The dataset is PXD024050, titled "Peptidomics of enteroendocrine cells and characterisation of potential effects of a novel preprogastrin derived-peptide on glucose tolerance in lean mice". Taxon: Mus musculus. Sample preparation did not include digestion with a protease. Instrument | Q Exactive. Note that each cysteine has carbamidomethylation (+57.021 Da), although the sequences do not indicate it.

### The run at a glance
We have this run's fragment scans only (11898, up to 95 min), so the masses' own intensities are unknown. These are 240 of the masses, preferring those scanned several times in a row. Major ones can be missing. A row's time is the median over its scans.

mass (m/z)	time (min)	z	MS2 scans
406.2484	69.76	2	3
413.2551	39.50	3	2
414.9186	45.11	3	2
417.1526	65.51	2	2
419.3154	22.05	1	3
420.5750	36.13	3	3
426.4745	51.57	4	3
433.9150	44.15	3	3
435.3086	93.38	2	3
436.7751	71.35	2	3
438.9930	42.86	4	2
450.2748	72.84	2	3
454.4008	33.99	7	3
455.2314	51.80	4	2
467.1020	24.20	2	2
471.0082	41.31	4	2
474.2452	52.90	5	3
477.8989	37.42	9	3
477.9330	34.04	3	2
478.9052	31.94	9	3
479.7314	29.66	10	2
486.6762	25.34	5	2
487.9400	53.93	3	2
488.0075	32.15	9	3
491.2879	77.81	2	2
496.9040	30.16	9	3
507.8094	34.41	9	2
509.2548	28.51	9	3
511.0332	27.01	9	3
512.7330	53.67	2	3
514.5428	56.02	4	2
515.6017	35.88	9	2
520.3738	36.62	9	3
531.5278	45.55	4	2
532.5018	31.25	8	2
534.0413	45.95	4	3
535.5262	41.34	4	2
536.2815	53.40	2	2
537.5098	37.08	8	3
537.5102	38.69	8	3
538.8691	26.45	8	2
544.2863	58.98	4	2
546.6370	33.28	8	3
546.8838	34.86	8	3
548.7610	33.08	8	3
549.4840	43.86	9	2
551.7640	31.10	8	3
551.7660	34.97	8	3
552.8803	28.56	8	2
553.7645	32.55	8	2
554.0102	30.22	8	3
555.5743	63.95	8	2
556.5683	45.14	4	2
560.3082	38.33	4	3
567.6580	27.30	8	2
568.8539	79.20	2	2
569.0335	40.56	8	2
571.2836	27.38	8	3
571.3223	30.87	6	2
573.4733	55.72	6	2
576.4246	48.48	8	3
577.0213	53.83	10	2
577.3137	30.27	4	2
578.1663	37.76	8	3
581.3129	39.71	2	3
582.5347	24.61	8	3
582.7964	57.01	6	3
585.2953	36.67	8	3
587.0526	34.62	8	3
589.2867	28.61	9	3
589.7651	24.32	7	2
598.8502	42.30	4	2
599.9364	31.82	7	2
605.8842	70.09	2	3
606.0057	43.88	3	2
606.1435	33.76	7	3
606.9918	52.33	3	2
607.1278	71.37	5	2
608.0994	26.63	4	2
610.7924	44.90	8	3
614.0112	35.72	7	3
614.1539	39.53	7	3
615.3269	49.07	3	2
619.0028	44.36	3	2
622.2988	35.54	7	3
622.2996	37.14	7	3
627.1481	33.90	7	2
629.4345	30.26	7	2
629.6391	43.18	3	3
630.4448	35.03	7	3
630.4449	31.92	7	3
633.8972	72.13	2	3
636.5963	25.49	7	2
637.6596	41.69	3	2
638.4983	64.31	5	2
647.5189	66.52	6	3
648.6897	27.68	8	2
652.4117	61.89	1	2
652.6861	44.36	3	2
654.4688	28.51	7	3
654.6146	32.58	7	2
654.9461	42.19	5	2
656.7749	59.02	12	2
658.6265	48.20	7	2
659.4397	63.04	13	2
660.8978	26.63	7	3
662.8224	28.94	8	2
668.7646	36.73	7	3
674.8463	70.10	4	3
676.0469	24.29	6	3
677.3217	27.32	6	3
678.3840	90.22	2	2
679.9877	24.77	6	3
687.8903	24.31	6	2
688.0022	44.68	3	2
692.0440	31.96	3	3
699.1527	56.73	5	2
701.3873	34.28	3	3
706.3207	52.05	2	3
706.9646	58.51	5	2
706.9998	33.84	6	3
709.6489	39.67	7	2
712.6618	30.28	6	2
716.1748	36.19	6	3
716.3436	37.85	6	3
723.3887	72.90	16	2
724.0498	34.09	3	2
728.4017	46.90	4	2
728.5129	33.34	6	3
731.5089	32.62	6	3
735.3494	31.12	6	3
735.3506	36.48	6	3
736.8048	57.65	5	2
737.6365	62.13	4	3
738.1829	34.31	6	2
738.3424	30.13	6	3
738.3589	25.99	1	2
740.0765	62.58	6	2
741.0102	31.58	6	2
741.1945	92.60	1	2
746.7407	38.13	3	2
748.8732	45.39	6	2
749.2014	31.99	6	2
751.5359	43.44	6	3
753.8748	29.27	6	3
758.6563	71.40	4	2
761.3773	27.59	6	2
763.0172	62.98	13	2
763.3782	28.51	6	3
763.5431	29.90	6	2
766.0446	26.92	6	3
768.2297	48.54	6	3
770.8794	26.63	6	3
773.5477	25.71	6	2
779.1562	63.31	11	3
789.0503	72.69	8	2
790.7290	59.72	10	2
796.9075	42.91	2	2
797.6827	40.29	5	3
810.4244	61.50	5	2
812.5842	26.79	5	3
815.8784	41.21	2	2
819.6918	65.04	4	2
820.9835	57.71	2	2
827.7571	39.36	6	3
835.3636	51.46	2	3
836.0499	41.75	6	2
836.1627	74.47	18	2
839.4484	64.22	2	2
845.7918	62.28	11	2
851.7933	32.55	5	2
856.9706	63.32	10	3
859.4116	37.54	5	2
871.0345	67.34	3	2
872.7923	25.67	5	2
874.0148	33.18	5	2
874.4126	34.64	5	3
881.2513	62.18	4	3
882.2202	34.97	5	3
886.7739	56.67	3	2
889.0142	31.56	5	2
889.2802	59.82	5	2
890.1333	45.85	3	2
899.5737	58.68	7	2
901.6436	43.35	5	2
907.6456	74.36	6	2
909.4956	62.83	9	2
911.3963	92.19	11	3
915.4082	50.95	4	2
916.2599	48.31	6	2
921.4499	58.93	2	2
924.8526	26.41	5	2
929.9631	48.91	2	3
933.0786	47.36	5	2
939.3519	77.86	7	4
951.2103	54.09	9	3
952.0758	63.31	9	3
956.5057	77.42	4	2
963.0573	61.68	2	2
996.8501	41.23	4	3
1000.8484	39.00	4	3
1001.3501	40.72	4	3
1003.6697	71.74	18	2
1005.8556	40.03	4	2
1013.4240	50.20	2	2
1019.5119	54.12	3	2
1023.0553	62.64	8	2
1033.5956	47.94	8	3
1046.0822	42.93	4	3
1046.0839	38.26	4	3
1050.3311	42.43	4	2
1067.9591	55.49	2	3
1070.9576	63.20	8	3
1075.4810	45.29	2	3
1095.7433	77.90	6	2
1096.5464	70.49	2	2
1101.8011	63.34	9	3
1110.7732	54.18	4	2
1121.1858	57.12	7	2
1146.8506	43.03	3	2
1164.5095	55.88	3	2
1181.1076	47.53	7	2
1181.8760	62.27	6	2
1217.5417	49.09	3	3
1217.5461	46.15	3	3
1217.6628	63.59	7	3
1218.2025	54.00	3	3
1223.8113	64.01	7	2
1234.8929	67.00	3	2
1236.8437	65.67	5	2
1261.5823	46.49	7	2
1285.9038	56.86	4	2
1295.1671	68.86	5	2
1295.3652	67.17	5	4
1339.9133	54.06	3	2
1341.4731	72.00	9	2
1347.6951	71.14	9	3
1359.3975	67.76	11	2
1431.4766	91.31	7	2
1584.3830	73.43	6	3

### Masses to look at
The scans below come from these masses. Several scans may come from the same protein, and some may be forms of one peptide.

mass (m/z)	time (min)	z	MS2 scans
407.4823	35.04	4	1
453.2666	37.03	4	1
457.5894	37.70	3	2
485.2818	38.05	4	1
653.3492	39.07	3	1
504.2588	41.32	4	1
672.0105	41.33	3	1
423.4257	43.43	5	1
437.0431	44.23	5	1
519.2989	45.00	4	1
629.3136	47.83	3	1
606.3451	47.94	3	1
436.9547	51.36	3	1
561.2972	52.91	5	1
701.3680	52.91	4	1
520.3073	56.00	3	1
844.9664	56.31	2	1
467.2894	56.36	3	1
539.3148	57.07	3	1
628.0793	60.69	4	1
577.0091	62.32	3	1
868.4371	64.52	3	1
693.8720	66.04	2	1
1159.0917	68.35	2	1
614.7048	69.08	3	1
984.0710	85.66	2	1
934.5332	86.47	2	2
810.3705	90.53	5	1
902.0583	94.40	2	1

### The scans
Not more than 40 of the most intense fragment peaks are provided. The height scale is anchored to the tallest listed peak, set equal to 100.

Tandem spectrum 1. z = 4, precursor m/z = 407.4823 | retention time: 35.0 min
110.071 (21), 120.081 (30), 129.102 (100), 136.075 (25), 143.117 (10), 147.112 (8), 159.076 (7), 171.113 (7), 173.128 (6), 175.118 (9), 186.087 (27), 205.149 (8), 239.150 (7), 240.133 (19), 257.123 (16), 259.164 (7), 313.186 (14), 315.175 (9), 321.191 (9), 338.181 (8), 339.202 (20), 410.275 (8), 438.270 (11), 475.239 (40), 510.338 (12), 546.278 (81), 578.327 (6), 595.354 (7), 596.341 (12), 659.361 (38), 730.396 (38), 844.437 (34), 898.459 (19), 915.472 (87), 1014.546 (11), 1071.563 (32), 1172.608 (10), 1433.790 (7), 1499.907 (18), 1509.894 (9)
Labelled peaks:
338.181  y2 +RY
475.239  y3 +H
546.278  y4 +A
659.361  y5 +L
730.396  y6 +A
844.437  y7 +N
915.472  y8 +A
1014.546  y9 +V
1071.563  y10 +G
1172.608  y11 +T
898.459  y8-NH3
239.150  b2-H2O
240.133  b2-NH3
120.081  b2-H2O^2
339.202  b3-NH3
438.270  b4-NH3
595.354  b6-H2O
596.341  b6-NH3
143.117  internal VA-CO
159.076  internal TG
171.113  internal VA
186.087  internal AN
257.123  internal ANA
110.071  immonium H
136.075  immonium Y
Proposed peptide: QKVVTGVANALAHRY
Confidence in the match: 0.99
Protein: Hemoglobin fetal subunit beta (P02081, Bos taurus) (or a close relative), a common contaminant

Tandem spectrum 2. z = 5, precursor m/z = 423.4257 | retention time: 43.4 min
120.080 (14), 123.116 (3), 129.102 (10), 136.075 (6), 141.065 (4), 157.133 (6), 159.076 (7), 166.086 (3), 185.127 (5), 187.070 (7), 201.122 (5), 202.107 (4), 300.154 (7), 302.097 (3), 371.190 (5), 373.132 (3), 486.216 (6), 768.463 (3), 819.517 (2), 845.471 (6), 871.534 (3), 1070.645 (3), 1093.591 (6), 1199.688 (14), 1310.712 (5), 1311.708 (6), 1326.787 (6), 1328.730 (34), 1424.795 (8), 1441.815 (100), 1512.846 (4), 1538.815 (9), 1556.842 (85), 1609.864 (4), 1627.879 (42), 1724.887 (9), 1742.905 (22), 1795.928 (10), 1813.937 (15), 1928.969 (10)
Labelled peaks:
1070.645  y8
1199.688  y9 +E
1328.730  y10 +E
1441.815  y11 +L
1556.842  y12 +D
1627.879  y13 +A
1742.905  y14 +D
1813.937  y15 +A
1928.969  y16 +D
185.127  b2 +LA
300.154  b3 +D
371.190  b4 +A
486.216  b5 +D
1310.712  y10-H2O
1311.708  y10-NH3
1424.795  y11-NH3
1609.864  y13-H2O
1724.887  y14-H2O
1795.928  y15-H2O
157.133  a2
159.076  internal AD-CO
187.070  internal AD
302.097  internal DAD
373.132  internal ADAD
Proposed peptide: LADADADLEERLKNLRRD
Confidence in the match: 0.99
Protein: Charged multivesicular body protein 2a (Chmp2a, Q9DB34)

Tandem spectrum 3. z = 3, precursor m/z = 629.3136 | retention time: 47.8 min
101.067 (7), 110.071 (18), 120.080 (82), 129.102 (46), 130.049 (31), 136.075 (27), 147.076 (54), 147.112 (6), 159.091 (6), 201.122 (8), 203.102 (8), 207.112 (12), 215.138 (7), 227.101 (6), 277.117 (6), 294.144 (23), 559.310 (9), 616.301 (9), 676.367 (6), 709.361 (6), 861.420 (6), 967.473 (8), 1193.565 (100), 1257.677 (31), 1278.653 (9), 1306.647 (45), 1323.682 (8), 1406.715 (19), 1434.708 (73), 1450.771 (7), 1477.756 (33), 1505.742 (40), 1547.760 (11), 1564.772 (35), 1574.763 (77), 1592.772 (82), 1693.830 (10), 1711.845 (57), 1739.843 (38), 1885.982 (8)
Labelled peaks:
147.076  y1 +Q
294.144  y2 +F
967.473  b8
1193.565  b10 +PE
1306.647  b11 +L
1434.708  b12 +Q
1505.742  b13 +A
1592.772  b14 +S
1739.843  b15 +F
130.049  y1-NH3
277.117  y2-NH3
1574.763  b14-H2O
861.420  b15-H2O^2
1278.653  a11
1406.715  a12
1477.756  a13
1564.772  a14
1711.845  a15
227.101  internal PE
120.080  immonium F
Proposed peptide: RRFGSEFSPELQASFQ
Confidence in the match: 0.90
Protein: Hemoglobin fetal subunit beta (P02081, Bos taurus) (or a close relative), a common contaminant

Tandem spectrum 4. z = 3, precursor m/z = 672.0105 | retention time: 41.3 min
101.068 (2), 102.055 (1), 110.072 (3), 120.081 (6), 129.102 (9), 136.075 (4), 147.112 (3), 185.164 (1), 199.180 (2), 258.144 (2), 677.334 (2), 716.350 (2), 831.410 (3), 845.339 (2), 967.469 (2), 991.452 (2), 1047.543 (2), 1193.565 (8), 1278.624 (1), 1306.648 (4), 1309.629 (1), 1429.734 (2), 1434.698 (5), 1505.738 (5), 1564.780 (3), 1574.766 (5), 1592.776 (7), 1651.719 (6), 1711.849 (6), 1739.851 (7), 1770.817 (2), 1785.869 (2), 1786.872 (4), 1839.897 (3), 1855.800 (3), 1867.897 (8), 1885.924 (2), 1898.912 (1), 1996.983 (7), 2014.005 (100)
Compared with scan 3, this peptide measures about 128.09 Da heavier. The peaks in common include scan 3's b8, b10, b11, b12, b13, b14 and b15.
Labelled peaks:
147.112  y1 +K
1047.543  y9
967.469  b8
1193.565  b10 +PE
1306.648  b11 +L
1434.698  b12 +Q
1505.738  b13 +A
1592.776  b14 +S
1739.851  b15 +F
1867.897  b16 +Q
129.102  y1-H2O
258.144  y2-NH3
1839.897  y16-H2O
716.350  b6-NH3
1574.766  b14-H2O
1564.780  a14
1711.849  a15
2014.005  p
102.055  immonium E
120.081  immonium F
Proposed peptide: RRFGSEFSPELQASFQK
Confidence in the match: 0.99
Protein: Hemoglobin fetal subunit beta (P02081, Bos taurus) (or a close relative), a common contaminant

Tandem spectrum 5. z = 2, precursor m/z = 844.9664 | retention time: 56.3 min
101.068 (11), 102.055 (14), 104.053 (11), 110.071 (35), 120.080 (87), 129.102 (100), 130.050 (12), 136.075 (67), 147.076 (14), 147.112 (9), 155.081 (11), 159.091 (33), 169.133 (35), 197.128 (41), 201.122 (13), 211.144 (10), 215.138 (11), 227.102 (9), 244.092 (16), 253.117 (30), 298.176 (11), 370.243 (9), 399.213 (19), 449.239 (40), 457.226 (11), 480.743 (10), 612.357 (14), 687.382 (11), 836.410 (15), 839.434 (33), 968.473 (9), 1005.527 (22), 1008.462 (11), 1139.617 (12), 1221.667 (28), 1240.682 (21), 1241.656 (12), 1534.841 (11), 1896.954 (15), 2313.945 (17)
Labelled peaks:
253.117  y2 +FS
449.239  y4 +PV
836.410  y8
370.243  b4
1240.682  b12
298.176  internal TPV
102.055  immonium E
120.080  immonium F
Proposed peptide: AAKVLEQLTGQTPVFS
Confidence in the match: 0.90
Protein: Large ribosomal subunit protein uL5 (Rpl11, Q9CXW4)

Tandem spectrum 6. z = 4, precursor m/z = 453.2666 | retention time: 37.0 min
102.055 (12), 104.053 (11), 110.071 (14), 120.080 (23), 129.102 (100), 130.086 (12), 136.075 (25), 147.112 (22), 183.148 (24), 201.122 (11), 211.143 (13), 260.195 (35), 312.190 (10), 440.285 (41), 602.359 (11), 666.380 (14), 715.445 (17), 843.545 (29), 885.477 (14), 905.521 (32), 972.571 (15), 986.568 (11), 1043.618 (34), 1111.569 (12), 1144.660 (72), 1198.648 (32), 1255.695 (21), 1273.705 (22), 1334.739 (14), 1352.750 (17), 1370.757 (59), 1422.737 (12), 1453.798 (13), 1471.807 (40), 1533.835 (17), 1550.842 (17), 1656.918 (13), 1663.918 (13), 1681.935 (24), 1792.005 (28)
Labelled peaks:
147.112  y1 +K
260.195  y2 +L
602.359  y5 +ARD
715.445  y6 +L
843.545  y7 +K
972.571  y8 +E
1043.618  y9 +A
1144.660  y10 +T
1273.705  y11 +E
1370.757  y12 +P
1471.807  y13 +T
1681.935  y15 +PI
440.285  b4
666.380  b6 +PE
1550.842  b14
1663.918  b15 +L
129.102  y1-H2O
130.086  y1-NH3
1255.695  y11-H2O
1352.750  y12-H2O
1453.798  y13-H2O
1533.835  b14-NH3
905.521  p^2
183.148  internal PI-CO
211.143  internal PI
312.190  internal PIT
102.055  immonium E
Proposed peptide: KPITPETAEKLARDLK
Confidence in the match: 0.99
Protein: Cell division control protein 42 homolog (Cdc42, P60766)

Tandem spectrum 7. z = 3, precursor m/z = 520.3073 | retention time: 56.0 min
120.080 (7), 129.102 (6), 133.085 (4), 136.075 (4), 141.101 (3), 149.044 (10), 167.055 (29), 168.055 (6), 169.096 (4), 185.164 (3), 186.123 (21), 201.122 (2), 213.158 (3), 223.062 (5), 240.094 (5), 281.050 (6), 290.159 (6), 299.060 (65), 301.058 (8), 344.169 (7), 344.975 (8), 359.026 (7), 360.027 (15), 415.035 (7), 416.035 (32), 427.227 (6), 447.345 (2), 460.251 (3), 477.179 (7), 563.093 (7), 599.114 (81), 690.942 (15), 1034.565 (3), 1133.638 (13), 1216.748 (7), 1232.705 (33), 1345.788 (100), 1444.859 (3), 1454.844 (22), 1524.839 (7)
Labelled peaks:
1034.565  y9
1133.638  y10 +V
1232.705  y11 +V
1345.788  y12 +L
1444.859  y13 +V
186.123  a2
120.080  immonium F
Proposed peptide: NVLVVVLARRFGSE
Confidence in the match: 0.90
Protein: Hemoglobin fetal subunit beta (P02081, Bos taurus) (or a close relative), a common contaminant

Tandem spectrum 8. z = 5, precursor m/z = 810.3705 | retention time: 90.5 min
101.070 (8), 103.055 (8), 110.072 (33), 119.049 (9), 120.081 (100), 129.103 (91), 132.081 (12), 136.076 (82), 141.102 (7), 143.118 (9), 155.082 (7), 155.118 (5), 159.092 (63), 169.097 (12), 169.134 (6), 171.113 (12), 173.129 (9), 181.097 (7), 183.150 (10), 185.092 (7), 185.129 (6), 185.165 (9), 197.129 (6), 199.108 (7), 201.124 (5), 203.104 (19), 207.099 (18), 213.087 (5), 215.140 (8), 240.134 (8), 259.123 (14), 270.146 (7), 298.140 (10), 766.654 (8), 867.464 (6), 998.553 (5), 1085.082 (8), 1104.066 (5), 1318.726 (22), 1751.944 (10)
Labelled peaks: -
Proposed peptide: no confident match

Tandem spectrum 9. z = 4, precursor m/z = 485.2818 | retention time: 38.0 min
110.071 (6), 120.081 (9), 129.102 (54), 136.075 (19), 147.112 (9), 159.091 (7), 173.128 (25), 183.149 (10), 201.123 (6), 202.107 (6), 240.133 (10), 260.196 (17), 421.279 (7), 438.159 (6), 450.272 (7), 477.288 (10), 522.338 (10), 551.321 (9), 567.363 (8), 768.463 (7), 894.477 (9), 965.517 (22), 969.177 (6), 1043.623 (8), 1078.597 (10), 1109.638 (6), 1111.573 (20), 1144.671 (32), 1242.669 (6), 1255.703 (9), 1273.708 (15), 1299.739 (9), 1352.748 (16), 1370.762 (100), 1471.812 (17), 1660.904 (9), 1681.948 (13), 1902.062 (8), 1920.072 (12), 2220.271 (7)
Against scan 6, this peptide measures about 128.06 Da heavier. Recurring here: that scan's y1, y2, y9, y10, y11, y12, y13 and y15.
Labelled peaks:
147.112  y1 +K
260.196  y2 +L
1043.623  y9
1144.671  y10 +T
1273.708  y11 +E
1370.762  y12 +P
1471.812  y13 +T
1681.948  y15 +PI
129.102  y1-H2O
1255.703  y11-H2O
1352.748  y12-H2O
240.133  b2-NH3
120.081  b2-H2O^2
450.272  b4-NH3
551.321  b5-NH3
1660.904  b15-H2O
Proposed peptide: QKPITPETAEKLARDLK
Confidence in the match: 0.99
Protein: Cell division control protein 42 homolog (Cdc42, P60766)

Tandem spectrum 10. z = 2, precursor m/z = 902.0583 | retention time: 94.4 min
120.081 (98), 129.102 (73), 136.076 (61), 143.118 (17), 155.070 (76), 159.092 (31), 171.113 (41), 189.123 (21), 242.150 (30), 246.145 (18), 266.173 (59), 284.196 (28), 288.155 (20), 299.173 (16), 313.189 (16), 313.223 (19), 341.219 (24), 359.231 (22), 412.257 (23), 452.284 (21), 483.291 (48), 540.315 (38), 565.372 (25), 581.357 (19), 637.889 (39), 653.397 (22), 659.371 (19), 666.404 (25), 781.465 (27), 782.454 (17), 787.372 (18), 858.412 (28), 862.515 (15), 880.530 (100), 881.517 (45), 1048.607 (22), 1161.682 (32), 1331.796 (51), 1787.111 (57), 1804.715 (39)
Labelled peaks:
189.123  y2 +GI
246.145  y3 +G
359.231  y4 +L
242.150  b3 +AGI
341.219  b4 +V
412.257  b5 +A
483.291  b6 +A
540.315  b7 +G
653.397  b8 +L
781.465  b9 +Q
880.530  b10 +V
1048.607  b12 +PA
1161.682  b13 +I
1331.796  b15 +LG
171.113  y2-H2O
862.515  b10-H2O
313.223  a4
284.196  internal IVA
299.173  internal GLQ
313.189  internal AAGL
452.284  internal PAILG
565.372  internal PAILGI
Proposed peptide: AGIVAAGLQVPAILGILGGI
Confidence in the match: 0.99
Protein: Cadherin-1 (Cdh1, P09803)

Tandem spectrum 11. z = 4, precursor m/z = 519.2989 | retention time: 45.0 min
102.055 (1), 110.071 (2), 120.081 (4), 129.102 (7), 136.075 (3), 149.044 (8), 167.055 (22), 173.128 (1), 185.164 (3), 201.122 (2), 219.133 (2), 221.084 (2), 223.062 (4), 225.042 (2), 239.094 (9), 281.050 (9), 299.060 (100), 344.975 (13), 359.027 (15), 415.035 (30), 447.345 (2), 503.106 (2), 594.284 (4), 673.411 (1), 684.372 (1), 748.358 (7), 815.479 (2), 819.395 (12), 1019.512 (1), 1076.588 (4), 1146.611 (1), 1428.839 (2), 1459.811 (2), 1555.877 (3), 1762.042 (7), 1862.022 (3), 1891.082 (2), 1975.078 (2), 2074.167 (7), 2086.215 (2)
Labelled peaks:
673.411  y5
815.479  y7 +AA
1862.022  y16
1975.078  y17 +L
1146.611  b10
185.164  a2
2074.167  p
102.055  immonium E
110.071  immonium H
120.081  immonium F
136.075  immonium Y
Proposed peptide: VLKKSNFEEALAAHKYLL
Confidence in the match: 0.90
Protein: Protein disulfide-isomerase (P4hb, P09103)

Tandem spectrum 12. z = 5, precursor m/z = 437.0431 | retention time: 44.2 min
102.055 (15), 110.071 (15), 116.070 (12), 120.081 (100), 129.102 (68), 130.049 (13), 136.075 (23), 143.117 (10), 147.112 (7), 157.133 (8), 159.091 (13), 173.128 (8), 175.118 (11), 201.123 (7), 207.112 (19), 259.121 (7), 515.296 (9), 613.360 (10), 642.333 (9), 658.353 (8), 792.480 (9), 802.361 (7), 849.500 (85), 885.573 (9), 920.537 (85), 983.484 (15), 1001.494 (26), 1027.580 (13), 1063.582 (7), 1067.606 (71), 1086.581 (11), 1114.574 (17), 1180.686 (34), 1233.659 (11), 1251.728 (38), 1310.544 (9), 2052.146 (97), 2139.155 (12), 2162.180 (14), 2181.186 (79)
Labelled peaks:
175.118  y1 +R
792.480  y6
849.500  y7 +G
920.537  y8 +A
1067.606  y9 +F
1180.686  y10 +I
1251.728  y11 +A
2052.146  y17
130.049  b1 +(ac)-S
642.333  b5
802.361  b6 +C
1001.494  b8 +KA
1114.574  b9 +I
983.484  b8-H2O
102.055  a1
1086.581  a9
2181.186  p
120.081  immonium F
136.075  immonium Y
159.091  immonium W
Proposed peptide: (ac)-SGRLWCKAIFAGYKRGLR
Confidence in the match: 0.99
Protein: Large ribosomal subunit protein eL33 (Rpl35a, O55142)

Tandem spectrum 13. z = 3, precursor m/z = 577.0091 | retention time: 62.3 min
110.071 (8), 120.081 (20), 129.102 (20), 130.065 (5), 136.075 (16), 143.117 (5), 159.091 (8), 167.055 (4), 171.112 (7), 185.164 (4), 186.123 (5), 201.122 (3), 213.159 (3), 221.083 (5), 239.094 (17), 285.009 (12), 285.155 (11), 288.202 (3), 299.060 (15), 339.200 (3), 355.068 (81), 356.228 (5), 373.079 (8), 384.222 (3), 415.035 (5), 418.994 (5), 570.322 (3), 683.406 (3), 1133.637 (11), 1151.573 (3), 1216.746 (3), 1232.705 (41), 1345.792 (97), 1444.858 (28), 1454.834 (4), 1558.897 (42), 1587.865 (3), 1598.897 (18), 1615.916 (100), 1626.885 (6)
Against scan 7, this peptide measures about 170.11 Da heavier. Shared peaks include scan 7's y10, y11, y12 and y13.
Labelled peaks:
1133.637  y10
1232.705  y11 +V
1345.792  y12 +L
1444.858  y13 +V
1558.897  y14 +N
1615.916  y15 +G
171.112  b2 +LG
285.155  b3 +N
384.222  b4 +V
1598.897  y15-NH3
143.117  a2
356.228  a4
185.164  internal VL-CO
213.159  internal VL
120.081  immonium F
Proposed peptide: LGNVLVVVLARRFGSE
Confidence in the match: 0.90
Protein: Hemoglobin fetal subunit beta (P02081, Bos taurus) (or a close relative), a common contaminant

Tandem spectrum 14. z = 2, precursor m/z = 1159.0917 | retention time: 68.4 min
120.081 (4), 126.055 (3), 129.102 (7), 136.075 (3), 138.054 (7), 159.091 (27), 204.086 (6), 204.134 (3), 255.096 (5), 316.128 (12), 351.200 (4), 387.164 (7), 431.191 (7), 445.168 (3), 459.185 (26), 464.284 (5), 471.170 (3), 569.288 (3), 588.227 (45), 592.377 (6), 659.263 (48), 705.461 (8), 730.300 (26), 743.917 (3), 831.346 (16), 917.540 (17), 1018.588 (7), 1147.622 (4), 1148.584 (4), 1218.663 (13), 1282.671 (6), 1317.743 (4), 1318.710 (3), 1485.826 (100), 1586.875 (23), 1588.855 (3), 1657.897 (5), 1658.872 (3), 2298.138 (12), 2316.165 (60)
Labelled peaks:
569.288  b6
120.081  immonium F
159.091  immonium W
Proposed peptide: PAVAETPDIKLFGKWSTDDVQ
Confidence in the match: 0.45
Protein: Small ribosomal subunit protein uS7 (Rps5, P97461), if the peptide is right

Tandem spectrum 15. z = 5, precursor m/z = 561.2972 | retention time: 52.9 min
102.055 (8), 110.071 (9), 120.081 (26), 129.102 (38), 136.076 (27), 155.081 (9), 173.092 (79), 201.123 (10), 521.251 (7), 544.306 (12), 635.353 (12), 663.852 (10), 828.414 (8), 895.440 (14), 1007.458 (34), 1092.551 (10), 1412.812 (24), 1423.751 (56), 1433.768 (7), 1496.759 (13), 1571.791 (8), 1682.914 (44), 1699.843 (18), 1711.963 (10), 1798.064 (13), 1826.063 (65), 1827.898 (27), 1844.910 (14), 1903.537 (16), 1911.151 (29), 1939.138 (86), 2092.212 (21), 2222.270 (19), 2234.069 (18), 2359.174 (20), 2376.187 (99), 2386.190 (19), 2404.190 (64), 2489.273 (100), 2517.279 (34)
Labelled peaks:
173.092  y2 +PG
1571.791  b12
1699.843  b13 +Q
1827.898  b14 +Q
2234.069  b17 +KYD
2404.190  b19 +GI
2517.279  b20 +I
155.081  y2-H2O
2386.190  b19-H2O
2376.187  a19
2489.273  a20
102.055  immonium E
110.071  immonium H
120.081  immonium F
136.076  immonium Y
Proposed peptide: HRISKEEAMRWFQQKYDGIILPG
Confidence in the match: 0.90
Protein: Large ribosomal subunit protein uL5 (Rpl11, Q9CXW4)

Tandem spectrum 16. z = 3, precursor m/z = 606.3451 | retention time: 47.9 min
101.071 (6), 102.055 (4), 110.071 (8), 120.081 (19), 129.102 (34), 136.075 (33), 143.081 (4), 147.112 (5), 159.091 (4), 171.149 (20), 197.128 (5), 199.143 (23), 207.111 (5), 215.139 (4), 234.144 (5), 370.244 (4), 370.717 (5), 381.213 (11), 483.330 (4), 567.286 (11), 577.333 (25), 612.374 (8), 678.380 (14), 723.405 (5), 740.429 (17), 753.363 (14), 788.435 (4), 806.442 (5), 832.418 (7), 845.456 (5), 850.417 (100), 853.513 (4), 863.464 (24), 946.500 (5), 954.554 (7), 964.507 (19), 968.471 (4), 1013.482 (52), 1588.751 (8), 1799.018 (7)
Relative to scan 5, the neutral mass is about 128.10 Da heavier. Recurring here: scan 5's b4. Moved by the same mass: scan 5's y2 to 381.213 (y3 here), y4 to 577.333 (y5 here), y8 to 964.507 (y9 here).
Labelled peaks:
147.112  y1 +K
234.144  y2 +S
381.213  y3 +F
577.333  y5 +PV
678.380  y6 +T
806.442  y7 +Q
863.464  y8 +G
964.507  y9 +T
143.081  b2 +AA
370.244  b4 +KV
483.330  b5 +L
612.374  b6 +E
740.429  b7 +Q
370.717  b7^2
853.513  b8 +L
954.554  b9 +T
129.102  y1-H2O
788.435  y7-H2O
845.456  y8-H2O
946.500  y9-H2O
723.405  b7-NH3
101.071  immonium Q
102.055  immonium E
120.081  immonium F
Proposed peptide: AAKVLEQLTGQTPVFSK
Confidence in the match: 0.99
Protein: Large ribosomal subunit protein uL5 (Rpl11, Q9CXW4)

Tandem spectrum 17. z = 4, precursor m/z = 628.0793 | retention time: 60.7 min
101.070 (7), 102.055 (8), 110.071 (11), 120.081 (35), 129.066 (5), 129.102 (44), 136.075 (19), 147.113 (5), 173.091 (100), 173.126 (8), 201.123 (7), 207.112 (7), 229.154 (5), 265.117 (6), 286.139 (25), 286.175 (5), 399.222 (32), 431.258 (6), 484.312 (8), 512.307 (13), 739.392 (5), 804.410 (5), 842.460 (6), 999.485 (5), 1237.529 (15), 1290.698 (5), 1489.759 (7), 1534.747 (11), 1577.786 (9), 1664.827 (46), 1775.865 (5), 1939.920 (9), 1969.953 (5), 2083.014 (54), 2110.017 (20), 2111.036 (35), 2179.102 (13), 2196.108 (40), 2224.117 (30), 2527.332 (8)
Compared with scan 15, this peptide measures about 293.16 Da lighter. The peaks in common include scan 15's y2. Moved by the same mass: that scan's b14 to 1534.747 (b12 here), b19 to 2111.036 (b17 here), b20 to 2224.117 (b18 here).
Labelled peaks:
173.091  y2 +PG
286.175  y3 +L
201.123  b2 +IS
1534.747  b12
999.485  b16^2
2111.036  b17 +I
2224.117  b18 +I
173.126  a2
2196.108  a18
286.139  internal DGI
399.222  internal DGII
101.070  immonium Q
102.055  immonium E
120.081  immonium F
136.075  immonium Y
Proposed peptide: ISKEEAMRWFQQKYDGIILPG
Confidence in the match: 0.90
Protein: Large ribosomal subunit protein uL5 (Rpl11, Q9CXW4)

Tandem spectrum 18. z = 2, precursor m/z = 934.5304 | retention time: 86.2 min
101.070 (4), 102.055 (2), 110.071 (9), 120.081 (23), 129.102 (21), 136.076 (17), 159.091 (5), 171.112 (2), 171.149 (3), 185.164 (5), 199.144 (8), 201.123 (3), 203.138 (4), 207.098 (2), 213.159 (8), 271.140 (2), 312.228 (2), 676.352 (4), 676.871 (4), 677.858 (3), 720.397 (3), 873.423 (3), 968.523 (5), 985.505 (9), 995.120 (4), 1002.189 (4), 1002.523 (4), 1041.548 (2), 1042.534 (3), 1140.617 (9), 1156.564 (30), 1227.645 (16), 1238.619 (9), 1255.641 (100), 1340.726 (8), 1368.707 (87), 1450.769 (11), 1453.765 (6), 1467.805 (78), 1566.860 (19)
Labelled peaks:
203.138  y2 +LA
985.505  b8
1042.534  b9 +G
1156.564  b10 +N
1255.641  b11 +V
1368.707  b12 +L
1467.805  b13 +V
1566.860  b14 +V
1238.619  b11-NH3
676.352  b12-NH3^2
1450.769  b13-NH3
1227.645  a11
1340.726  a12
171.112  internal LG
171.149  internal VV-CO
185.164  internal VL-CO
199.144  internal VV
213.159  internal VL
271.140  internal GNV
312.228  internal VLV
102.055  immonium E
120.081  immonium F
Proposed peptide: DPENFRLLGNVLVVVLA
Confidence in the match: 0.90
Protein: Hemoglobin fetal subunit beta (P02081, Bos taurus) (or a close relative), a common contaminant

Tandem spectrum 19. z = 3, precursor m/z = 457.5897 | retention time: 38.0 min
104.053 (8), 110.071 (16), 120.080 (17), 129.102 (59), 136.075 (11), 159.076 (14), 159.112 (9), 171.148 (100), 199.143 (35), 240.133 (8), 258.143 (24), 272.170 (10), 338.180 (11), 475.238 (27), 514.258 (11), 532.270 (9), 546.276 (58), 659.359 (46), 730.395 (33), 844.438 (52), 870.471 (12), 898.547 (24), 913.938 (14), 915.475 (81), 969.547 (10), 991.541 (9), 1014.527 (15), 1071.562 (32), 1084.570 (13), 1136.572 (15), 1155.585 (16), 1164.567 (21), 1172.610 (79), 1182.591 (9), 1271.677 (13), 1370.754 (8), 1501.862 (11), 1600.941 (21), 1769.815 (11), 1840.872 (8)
Relative to scan 1, the neutral mass is about 256.15 Da lighter. The peaks in common include that scan's y3, y4, y5, y6, y7, y8, y10 and y11.
Labelled peaks:
338.180  y2 +RY
475.238  y3 +H
546.276  y4 +A
659.359  y5 +L
730.395  y6 +A
844.438  y7 +N
915.475  y8 +A
1071.562  y10 +GV
1172.610  y11 +T
1271.677  y12 +V
199.143  b2 +VV
1155.585  y11-NH3
171.148  a2
1370.754  p
159.076  internal TG
240.133  internal VTG-H2O
258.143  internal VTG
110.071  immonium H
136.075  immonium Y
Proposed peptide: VVTGVANALAHRY
Confidence in the match: 0.99
Protein: Hemoglobin fetal subunit beta (P02081, Bos taurus) (or a close relative), a common contaminant

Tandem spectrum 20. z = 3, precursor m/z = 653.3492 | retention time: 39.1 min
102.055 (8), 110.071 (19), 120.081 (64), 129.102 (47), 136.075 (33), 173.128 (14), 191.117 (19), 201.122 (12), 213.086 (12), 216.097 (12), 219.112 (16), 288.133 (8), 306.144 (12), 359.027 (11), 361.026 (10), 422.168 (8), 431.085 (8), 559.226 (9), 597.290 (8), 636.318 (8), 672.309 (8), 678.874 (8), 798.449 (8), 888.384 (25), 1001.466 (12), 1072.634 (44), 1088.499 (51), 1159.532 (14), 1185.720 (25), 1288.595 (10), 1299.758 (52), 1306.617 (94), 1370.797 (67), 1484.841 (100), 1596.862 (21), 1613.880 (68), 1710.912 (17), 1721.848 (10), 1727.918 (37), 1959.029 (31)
Labelled peaks:
1072.634  y9
1185.720  y10 +L
1299.758  y11 +N
1370.797  y12 +A
1484.841  y13 +N
1613.880  y14 +E
1727.918  y15 +N
129.102  y1-H2O
1596.862  y14-NH3
1710.912  y15-NH3
213.086  b2-H2O
102.055  a1
216.097  internal TN
120.081  immonium F
Proposed peptide: (ac)-STNENANLPAARLNRFK
Confidence in the match: 0.90
Protein: Importin subunit alpha-1 (Kpna2, P52293)

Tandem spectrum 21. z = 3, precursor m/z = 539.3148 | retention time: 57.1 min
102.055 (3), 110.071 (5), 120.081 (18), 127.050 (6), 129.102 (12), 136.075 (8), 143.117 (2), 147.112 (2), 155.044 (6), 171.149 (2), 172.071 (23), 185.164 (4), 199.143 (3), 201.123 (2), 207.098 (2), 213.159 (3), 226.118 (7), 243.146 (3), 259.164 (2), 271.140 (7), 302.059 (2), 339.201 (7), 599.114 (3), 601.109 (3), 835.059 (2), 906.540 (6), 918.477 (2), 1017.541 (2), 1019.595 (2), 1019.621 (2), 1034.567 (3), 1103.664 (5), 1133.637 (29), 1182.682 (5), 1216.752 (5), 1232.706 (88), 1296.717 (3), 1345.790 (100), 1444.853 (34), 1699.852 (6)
Relative to scan 7, the neutral mass is about 57.02 Da heavier. Recurring here: scan 7's y9, y10, y11, y12 and y13.
Labelled peaks:
1034.567  y9
1133.637  y10 +V
1232.706  y11 +V
1345.790  y12 +L
1444.853  y13 +V
172.071  b2 +GN
271.140  b3 +V
918.477  y8-NH3
1017.541  y9-NH3
155.044  b2-NH3
243.146  a3
171.149  internal VV-CO
185.164  internal VL-CO
199.143  internal VV
213.159  internal VL
102.055  immonium E
120.081  immonium F
Proposed peptide: GNVLVVVLARRFGSE
Confidence in the match: 0.90
Protein: Hemoglobin fetal subunit beta (P02081, Bos taurus) (or a close relative), a common contaminant

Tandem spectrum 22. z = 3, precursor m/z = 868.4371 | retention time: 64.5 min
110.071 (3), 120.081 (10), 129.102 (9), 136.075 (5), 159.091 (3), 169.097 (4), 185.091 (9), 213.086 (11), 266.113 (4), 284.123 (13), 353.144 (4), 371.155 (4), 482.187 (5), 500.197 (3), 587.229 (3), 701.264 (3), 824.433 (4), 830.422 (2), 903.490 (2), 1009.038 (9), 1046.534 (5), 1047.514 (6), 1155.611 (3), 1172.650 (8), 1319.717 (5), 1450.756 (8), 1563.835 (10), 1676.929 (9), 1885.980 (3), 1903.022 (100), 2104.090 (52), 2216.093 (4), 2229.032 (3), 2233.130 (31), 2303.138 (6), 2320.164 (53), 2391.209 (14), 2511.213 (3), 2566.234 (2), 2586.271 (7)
Labelled peaks:
1172.650  y10
1319.717  y11 +F
1450.756  y12 +M
1563.835  y13 +L
1676.929  y14 +L
903.490  y15^2 +E
1903.022  y16 +P
1009.038  y17^2 +N
2104.090  y18 +S
2233.130  y19 +E
2320.164  y20 +S
2391.209  y21 +A
213.086  b2 +DP
284.123  b3 +A
371.155  b4 +S
500.197  b5 +E
587.229  b6 +S
701.264  b7 +N
1885.980  y16-NH3
2216.093  y19-NH3
2303.138  y20-NH3
266.113  b3-H2O
353.144  b4-H2O
482.187  b5-H2O
185.091  a2
169.097  internal PA
120.081  immonium F
136.075  immonium Y
Proposed peptide: DPASESNPELLMFPSVYPGLRRQ
Confidence in the match: 0.99
Protein: Cadherin-1 (Cdh1, P09803)

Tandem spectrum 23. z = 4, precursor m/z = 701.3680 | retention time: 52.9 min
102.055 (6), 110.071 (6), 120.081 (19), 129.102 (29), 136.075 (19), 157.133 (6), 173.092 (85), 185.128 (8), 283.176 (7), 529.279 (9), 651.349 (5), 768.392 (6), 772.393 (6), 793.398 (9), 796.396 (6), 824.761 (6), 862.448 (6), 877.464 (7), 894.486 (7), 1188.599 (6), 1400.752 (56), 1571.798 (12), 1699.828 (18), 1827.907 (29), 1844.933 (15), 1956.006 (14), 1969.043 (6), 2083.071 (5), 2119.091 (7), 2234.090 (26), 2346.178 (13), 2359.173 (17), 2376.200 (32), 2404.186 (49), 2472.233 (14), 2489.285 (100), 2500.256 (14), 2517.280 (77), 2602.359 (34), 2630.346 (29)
Same neutral mass as scan 15, in a different charge state and at about the same time. Shared peaks include that scan's b12, b13, b14, b17, b19, b20 and y2.
Labelled peaks:
173.092  y2 +PG
1571.798  b12
1699.828  b13 +Q
1827.907  b14 +Q
1956.006  b15 +K
2119.091  b16 +Y
2234.090  b17 +D
2404.186  b19 +GI
2517.280  b20 +I
2630.346  b21 +L
877.464  b21^3
862.448  b7-H2O
2500.256  b20-NH3
2376.200  a19
2489.285  a20
2602.359  a21
102.055  immonium E
110.071  immonium H
120.081  immonium F
136.075  immonium Y
Proposed peptide: HRISKEEAMRWFQQKYDGIILPG
Confidence in the match: 0.90
Protein: Large ribosomal subunit protein uL5 (Rpl11, Q9CXW4)

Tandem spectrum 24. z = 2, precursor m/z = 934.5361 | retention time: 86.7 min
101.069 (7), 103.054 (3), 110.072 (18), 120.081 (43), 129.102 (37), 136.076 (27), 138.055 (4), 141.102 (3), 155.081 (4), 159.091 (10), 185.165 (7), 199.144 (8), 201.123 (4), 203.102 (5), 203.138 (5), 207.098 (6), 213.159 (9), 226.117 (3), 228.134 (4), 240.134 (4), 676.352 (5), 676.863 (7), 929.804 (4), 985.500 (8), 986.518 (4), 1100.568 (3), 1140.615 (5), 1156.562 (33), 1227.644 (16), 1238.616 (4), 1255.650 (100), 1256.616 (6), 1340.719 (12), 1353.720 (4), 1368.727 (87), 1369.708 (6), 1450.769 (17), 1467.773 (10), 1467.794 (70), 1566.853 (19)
Same precursor as scan 18. The peaks in common include that scan's b8, b10, b11, b12, b13, b14 and y2.
Labelled peaks:
203.138  y2 +LA
985.500  b8
1156.562  b10 +GN
1255.650  b11 +V
1368.727  b12 +L
1467.794  b13 +V
1566.853  b14 +V
1238.616  b11-NH3
676.352  b12-NH3^2
1450.769  b13-NH3
1227.644  a11
1340.719  a12
185.165  internal VL-CO
199.144  internal VV
213.159  internal VL
120.081  immonium F
Proposed peptide: DPENFRLLGNVLVVVLA
Confidence in the match: 0.90
Protein: Hemoglobin fetal subunit beta (P02081, Bos taurus) (or a close relative), a common contaminant

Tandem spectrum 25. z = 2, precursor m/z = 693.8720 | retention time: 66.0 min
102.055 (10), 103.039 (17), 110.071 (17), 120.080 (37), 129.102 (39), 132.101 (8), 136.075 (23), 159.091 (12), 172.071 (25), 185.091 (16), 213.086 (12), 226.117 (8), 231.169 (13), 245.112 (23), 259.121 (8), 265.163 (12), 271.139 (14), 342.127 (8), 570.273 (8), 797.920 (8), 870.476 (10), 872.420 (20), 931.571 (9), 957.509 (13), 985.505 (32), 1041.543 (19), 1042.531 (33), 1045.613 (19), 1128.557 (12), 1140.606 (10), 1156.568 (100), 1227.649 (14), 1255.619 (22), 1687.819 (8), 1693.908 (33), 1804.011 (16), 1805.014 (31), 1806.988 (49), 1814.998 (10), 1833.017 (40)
Against scan 18, this peptide measures about 481.32 Da lighter. Recurring here: that scan's b8, b9 and b10.
Labelled peaks:
132.101  y1 +L
231.169  y2 +V
931.571  y8
1045.613  y9 +N
213.086  b2 +DP
342.127  b3 +E
872.420  b7
985.505  b8 +L
1042.531  b9 +G
1156.568  b10 +N
570.273  b10-NH3^2
185.091  a2
957.509  a8
172.071  internal GN
271.139  internal GNV
102.055  immonium E
120.080  immonium F
Proposed peptide: DPENFRLLGNVL
Confidence in the match: 0.99
Protein: Hemoglobin fetal subunit beta (P02081, Bos taurus) (or a close relative), a common contaminant

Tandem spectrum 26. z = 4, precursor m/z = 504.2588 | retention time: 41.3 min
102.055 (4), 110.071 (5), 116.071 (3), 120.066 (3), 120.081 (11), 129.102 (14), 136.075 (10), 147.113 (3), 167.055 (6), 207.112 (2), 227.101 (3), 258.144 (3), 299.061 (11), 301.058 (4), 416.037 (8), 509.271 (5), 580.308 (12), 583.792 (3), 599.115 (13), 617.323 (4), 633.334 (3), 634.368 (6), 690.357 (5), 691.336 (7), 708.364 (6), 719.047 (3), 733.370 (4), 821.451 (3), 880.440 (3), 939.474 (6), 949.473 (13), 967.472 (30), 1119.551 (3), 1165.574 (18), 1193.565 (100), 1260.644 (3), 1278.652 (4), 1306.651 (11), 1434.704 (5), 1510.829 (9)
The same neutral mass as scan 4, in a different charge state and at about the same time. Shared peaks include that scan's b8, b10, b11, b12 and y1.
Labelled peaks:
147.113  y1 +K
509.271  y4 +SFQ
580.308  y5 +A
708.364  y6 +Q
821.451  y7 +L
733.370  b6
880.440  b7 +F
967.472  b8 +S
1193.565  b10 +PE
1306.651  b11 +L
1434.704  b12 +Q
129.102  y1-H2O
258.144  y2-NH3
690.357  y6-H2O
691.336  y6-NH3
939.474  a8
1165.574  a10
1278.652  a11
227.101  internal PE
102.055  immonium E
120.081  immonium F
Proposed peptide: RRFGSEFSPELQASFQK
Confidence in the match: 0.99
Protein: Hemoglobin fetal subunit beta (P02081, Bos taurus) (or a close relative), a common contaminant

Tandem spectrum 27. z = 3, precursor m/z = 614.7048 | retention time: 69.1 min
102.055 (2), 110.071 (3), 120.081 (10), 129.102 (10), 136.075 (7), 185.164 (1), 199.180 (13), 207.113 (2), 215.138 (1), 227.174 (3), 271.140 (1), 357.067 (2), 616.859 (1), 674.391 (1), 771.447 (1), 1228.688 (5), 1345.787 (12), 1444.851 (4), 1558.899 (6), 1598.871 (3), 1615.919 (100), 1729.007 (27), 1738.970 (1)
Relative to scan 13, this peptide measures about 113.09 Da heavier. Shared peaks include that scan's y12, y13, y14 and y15.
Labelled peaks:
616.859  y11^2
1345.787  y12 +L
1444.851  y13 +V
1558.899  y14 +N
1615.919  y15 +G
1729.007  y16 +L
227.174  b2 +LL
771.447  y14-NH3^2
199.180  a2
271.140  internal GNV
102.055  immonium E
120.081  immonium F
Proposed peptide: LLGNVLVVVLARRFGSE
Confidence in the match: 0.90
Protein: Hemoglobin fetal subunit beta (P02081, Bos taurus) (or a close relative), a common contaminant

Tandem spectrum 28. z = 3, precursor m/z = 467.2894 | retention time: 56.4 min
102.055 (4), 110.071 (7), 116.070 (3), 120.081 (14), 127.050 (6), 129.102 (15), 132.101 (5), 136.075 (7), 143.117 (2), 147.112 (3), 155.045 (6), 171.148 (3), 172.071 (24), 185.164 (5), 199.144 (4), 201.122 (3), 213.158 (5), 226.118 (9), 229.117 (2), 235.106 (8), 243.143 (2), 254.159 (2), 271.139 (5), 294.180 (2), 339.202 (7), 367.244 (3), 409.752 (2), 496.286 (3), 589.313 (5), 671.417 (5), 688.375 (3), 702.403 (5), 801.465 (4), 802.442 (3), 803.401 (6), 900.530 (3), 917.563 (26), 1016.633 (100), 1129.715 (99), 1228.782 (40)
Compared with scan 21, this peptide measures about 216.08 Da lighter. Recurring here: scan 21's b2 and b3. Moved by the same mass: scan 21's y10 to 917.563 (y8 here), y11 to 1016.633 (y9 here), y12 to 1129.715 (y10 here), y13 to 1228.782 (y11 here).
Labelled peaks:
409.752  y7^2
917.563  y8 +V
1016.633  y9 +V
1129.715  y10 +L
1228.782  y11 +V
172.071  b2 +GN
271.139  b3 +V
589.313  y5-NH3
702.403  y6-NH3
801.465  y7-NH3
900.530  y8-NH3
155.045  b2-NH3
243.143  a3
171.148  internal VV-CO
185.164  internal VL-CO
199.144  internal VV
213.158  internal VL
120.081  immonium F
Proposed peptide: GNVLVVVLARRFG
Confidence in the match: 0.90
Protein: Hemoglobin fetal subunit beta (P02081, Bos taurus) (or a close relative), a common contaminant

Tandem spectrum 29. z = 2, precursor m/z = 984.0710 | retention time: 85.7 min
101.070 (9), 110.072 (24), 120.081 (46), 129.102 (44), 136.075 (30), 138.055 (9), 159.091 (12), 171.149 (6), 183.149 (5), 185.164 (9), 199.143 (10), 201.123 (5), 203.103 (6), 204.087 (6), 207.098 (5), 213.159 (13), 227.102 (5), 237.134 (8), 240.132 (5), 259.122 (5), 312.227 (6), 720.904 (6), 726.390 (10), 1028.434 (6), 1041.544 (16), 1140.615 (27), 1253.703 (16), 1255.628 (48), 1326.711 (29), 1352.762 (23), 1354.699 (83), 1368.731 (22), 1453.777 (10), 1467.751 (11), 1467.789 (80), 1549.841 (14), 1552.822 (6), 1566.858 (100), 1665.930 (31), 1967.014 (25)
Compared with scan 24, this peptide measures about 99.07 Da heavier. Moved by the same mass: that scan's b10 to 1255.628 (b11 here), b11 to 1354.699 (b12 here), b12 to 1467.789 (b13 here), b13 to 1566.858 (b14 here), b14 to 1665.930 (b15 here).
Labelled peaks:
1255.628  b11
1354.699  b12 +V
1467.789  b13 +L
1566.858  b14 +V
1665.930  b15 +V
1549.841  b14-NH3
1326.711  a12
171.149  internal VV-CO
185.164  internal VL-CO
199.143  internal VV
213.159  internal VL
227.102  internal PE
312.227  internal VLV
120.081  immonium F
Proposed peptide: VDPENFRLLGNVLVVVLA
Confidence in the match: 0.90
Protein: Hemoglobin fetal subunit beta (P02081, Bos taurus) (or a close relative), a common contaminant

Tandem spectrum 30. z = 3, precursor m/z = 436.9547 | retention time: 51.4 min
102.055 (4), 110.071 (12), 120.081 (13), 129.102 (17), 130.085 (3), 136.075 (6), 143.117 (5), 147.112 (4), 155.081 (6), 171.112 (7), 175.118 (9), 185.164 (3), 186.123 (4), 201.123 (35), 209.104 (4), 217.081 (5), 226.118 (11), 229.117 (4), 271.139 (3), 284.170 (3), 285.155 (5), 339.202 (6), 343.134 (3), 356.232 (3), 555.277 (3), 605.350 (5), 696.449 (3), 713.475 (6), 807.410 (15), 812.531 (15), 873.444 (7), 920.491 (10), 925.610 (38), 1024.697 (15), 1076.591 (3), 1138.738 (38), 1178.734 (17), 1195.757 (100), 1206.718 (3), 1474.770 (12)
Against scan 13, the neutral mass is about 420.16 Da lighter. Recurring here: scan 13's b2 and b3. Moved by the same mass: scan 13's y10 to 713.475 (y6 here), y13 to 1024.697 (y9 here), y14 to 1138.738 (y10 here), y15 to 1195.757 (y11 here).
Labelled peaks:
175.118  y1 +R
713.475  y6
1024.697  y9 +VLV
1138.738  y10 +N
1195.757  y11 +G
171.112  b2 +LG
285.155  b3 +N
696.449  y6-NH3
1178.734  y11-NH3
143.117  a2
271.139  internal GNV
Proposed peptide: LGNVLVVVLARR
Confidence in the match: 0.99
Protein: Hemoglobin fetal subunit beta (P02081, Bos taurus) (or a close relative), a common contaminant

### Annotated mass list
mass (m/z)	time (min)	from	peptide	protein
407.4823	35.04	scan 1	QKVVTGVANALAHRY	Hemoglobin fetal subunit beta (P02081) of Bos taurus (or a close relative), a contaminant
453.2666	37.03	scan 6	KPITPETAEKLARDLK	Cdc42
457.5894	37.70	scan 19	VVTGVANALAHRY	Hemoglobin fetal subunit beta (P02081) of Bos taurus (or a close relative), a contaminant
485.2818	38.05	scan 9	QKPITPETAEKLARDLK	Cdc42
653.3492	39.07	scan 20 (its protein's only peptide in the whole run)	(ac)-STNENANLPAARLNRFK	Kpna2 (rests on one peptide)
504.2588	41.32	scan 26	RRFGSEFSPELQASFQK	Hemoglobin fetal subunit beta (P02081) of Bos taurus (or a close relative), a contaminant
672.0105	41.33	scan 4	RRFGSEFSPELQASFQK	Hemoglobin fetal subunit beta (P02081) of Bos taurus (or a close relative), a contaminant
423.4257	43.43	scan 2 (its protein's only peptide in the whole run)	LADADADLEERLKNLRRD	Chmp2a (rests on one peptide)
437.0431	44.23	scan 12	(ac)-SGRLWCKAIFAGYKRGLR	Rpl35a
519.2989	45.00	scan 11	VLKKSNFEEALAAHKYLL	P4hb
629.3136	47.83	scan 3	RRFGSEFSPELQASFQ	Hemoglobin fetal subunit beta (P02081) of Bos taurus (or a close relative), a contaminant
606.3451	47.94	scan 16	AAKVLEQLTGQTPVFSK	Rpl11
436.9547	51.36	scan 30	LGNVLVVVLARR	Hemoglobin fetal subunit beta (P02081) of Bos taurus (or a close relative), a contaminant
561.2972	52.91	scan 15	HRISKEEAMRWFQQKYDGIILPG	Rpl11
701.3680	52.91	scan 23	HRISKEEAMRWFQQKYDGIILPG	Rpl11
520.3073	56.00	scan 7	NVLVVVLARRFGSE	Hemoglobin fetal subunit beta (P02081) of Bos taurus (or a close relative), a contaminant
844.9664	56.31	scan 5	AAKVLEQLTGQTPVFS	Rpl11
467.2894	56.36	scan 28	GNVLVVVLARRFG	Hemoglobin fetal subunit beta (P02081) of Bos taurus (or a close relative), a contaminant
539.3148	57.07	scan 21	GNVLVVVLARRFGSE	Hemoglobin fetal subunit beta (P02081) of Bos taurus (or a close relative), a contaminant
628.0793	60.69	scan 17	ISKEEAMRWFQQKYDGIILPG	Rpl11
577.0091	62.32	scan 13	LGNVLVVVLARRFGSE	Hemoglobin fetal subunit beta (P02081) of Bos taurus (or a close relative), a contaminant
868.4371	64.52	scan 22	DPASESNPELLMFPSVYPGLRRQ	Cdh1
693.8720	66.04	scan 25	DPENFRLLGNVL	Hemoglobin fetal subunit beta (P02081) of Bos taurus (or a close relative), a contaminant
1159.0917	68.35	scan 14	PAVAETPDIKLFGKWSTDDVQ (only a guess)	Rps5, if the peptide is right
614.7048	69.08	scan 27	LLGNVLVVVLARRFGSE	Hemoglobin fetal subunit beta (P02081) of Bos taurus (or a close relative), a contaminant
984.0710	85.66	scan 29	VDPENFRLLGNVLVVVLA	Hemoglobin fetal subunit beta (P02081) of Bos taurus (or a close relative), a contaminant
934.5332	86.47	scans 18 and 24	DPENFRLLGNVLVVVLA	Hemoglobin fetal subunit beta (P02081) of Bos taurus (or a close relative), a contaminant
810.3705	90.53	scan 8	unlabelled	-
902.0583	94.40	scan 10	AGIVAAGLQVPAILGILGGI	Cdh1

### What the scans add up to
- Scans 1, 3, 4, 7, 13, 18, 19, 21, 24, 25, 26, 27, 28, 29 and 30: 13 peptides of Hemoglobin fetal subunit beta (P02081, Bos taurus), a common contaminant. These scans cover residues 97-144 of its 145 residues.
- Scans 5, 15, 16, 17 and 23: 4 peptides of Large ribosomal subunit protein uL5 (Rpl11, Q9CXW4). These scans cover residues 36-52 and 155-177 of its 178 residues.
- Scans 6 and 9: 2 peptides of Cell division control protein 42 homolog (Cdc42, P60766). These scans cover residues 134-150 of its 191 residues.
- Scans 10 and 22: 2 peptides of Cadherin-1 (Cdh1, P09803). These scans cover residues 132-154 and 700-719 of its 884 residues.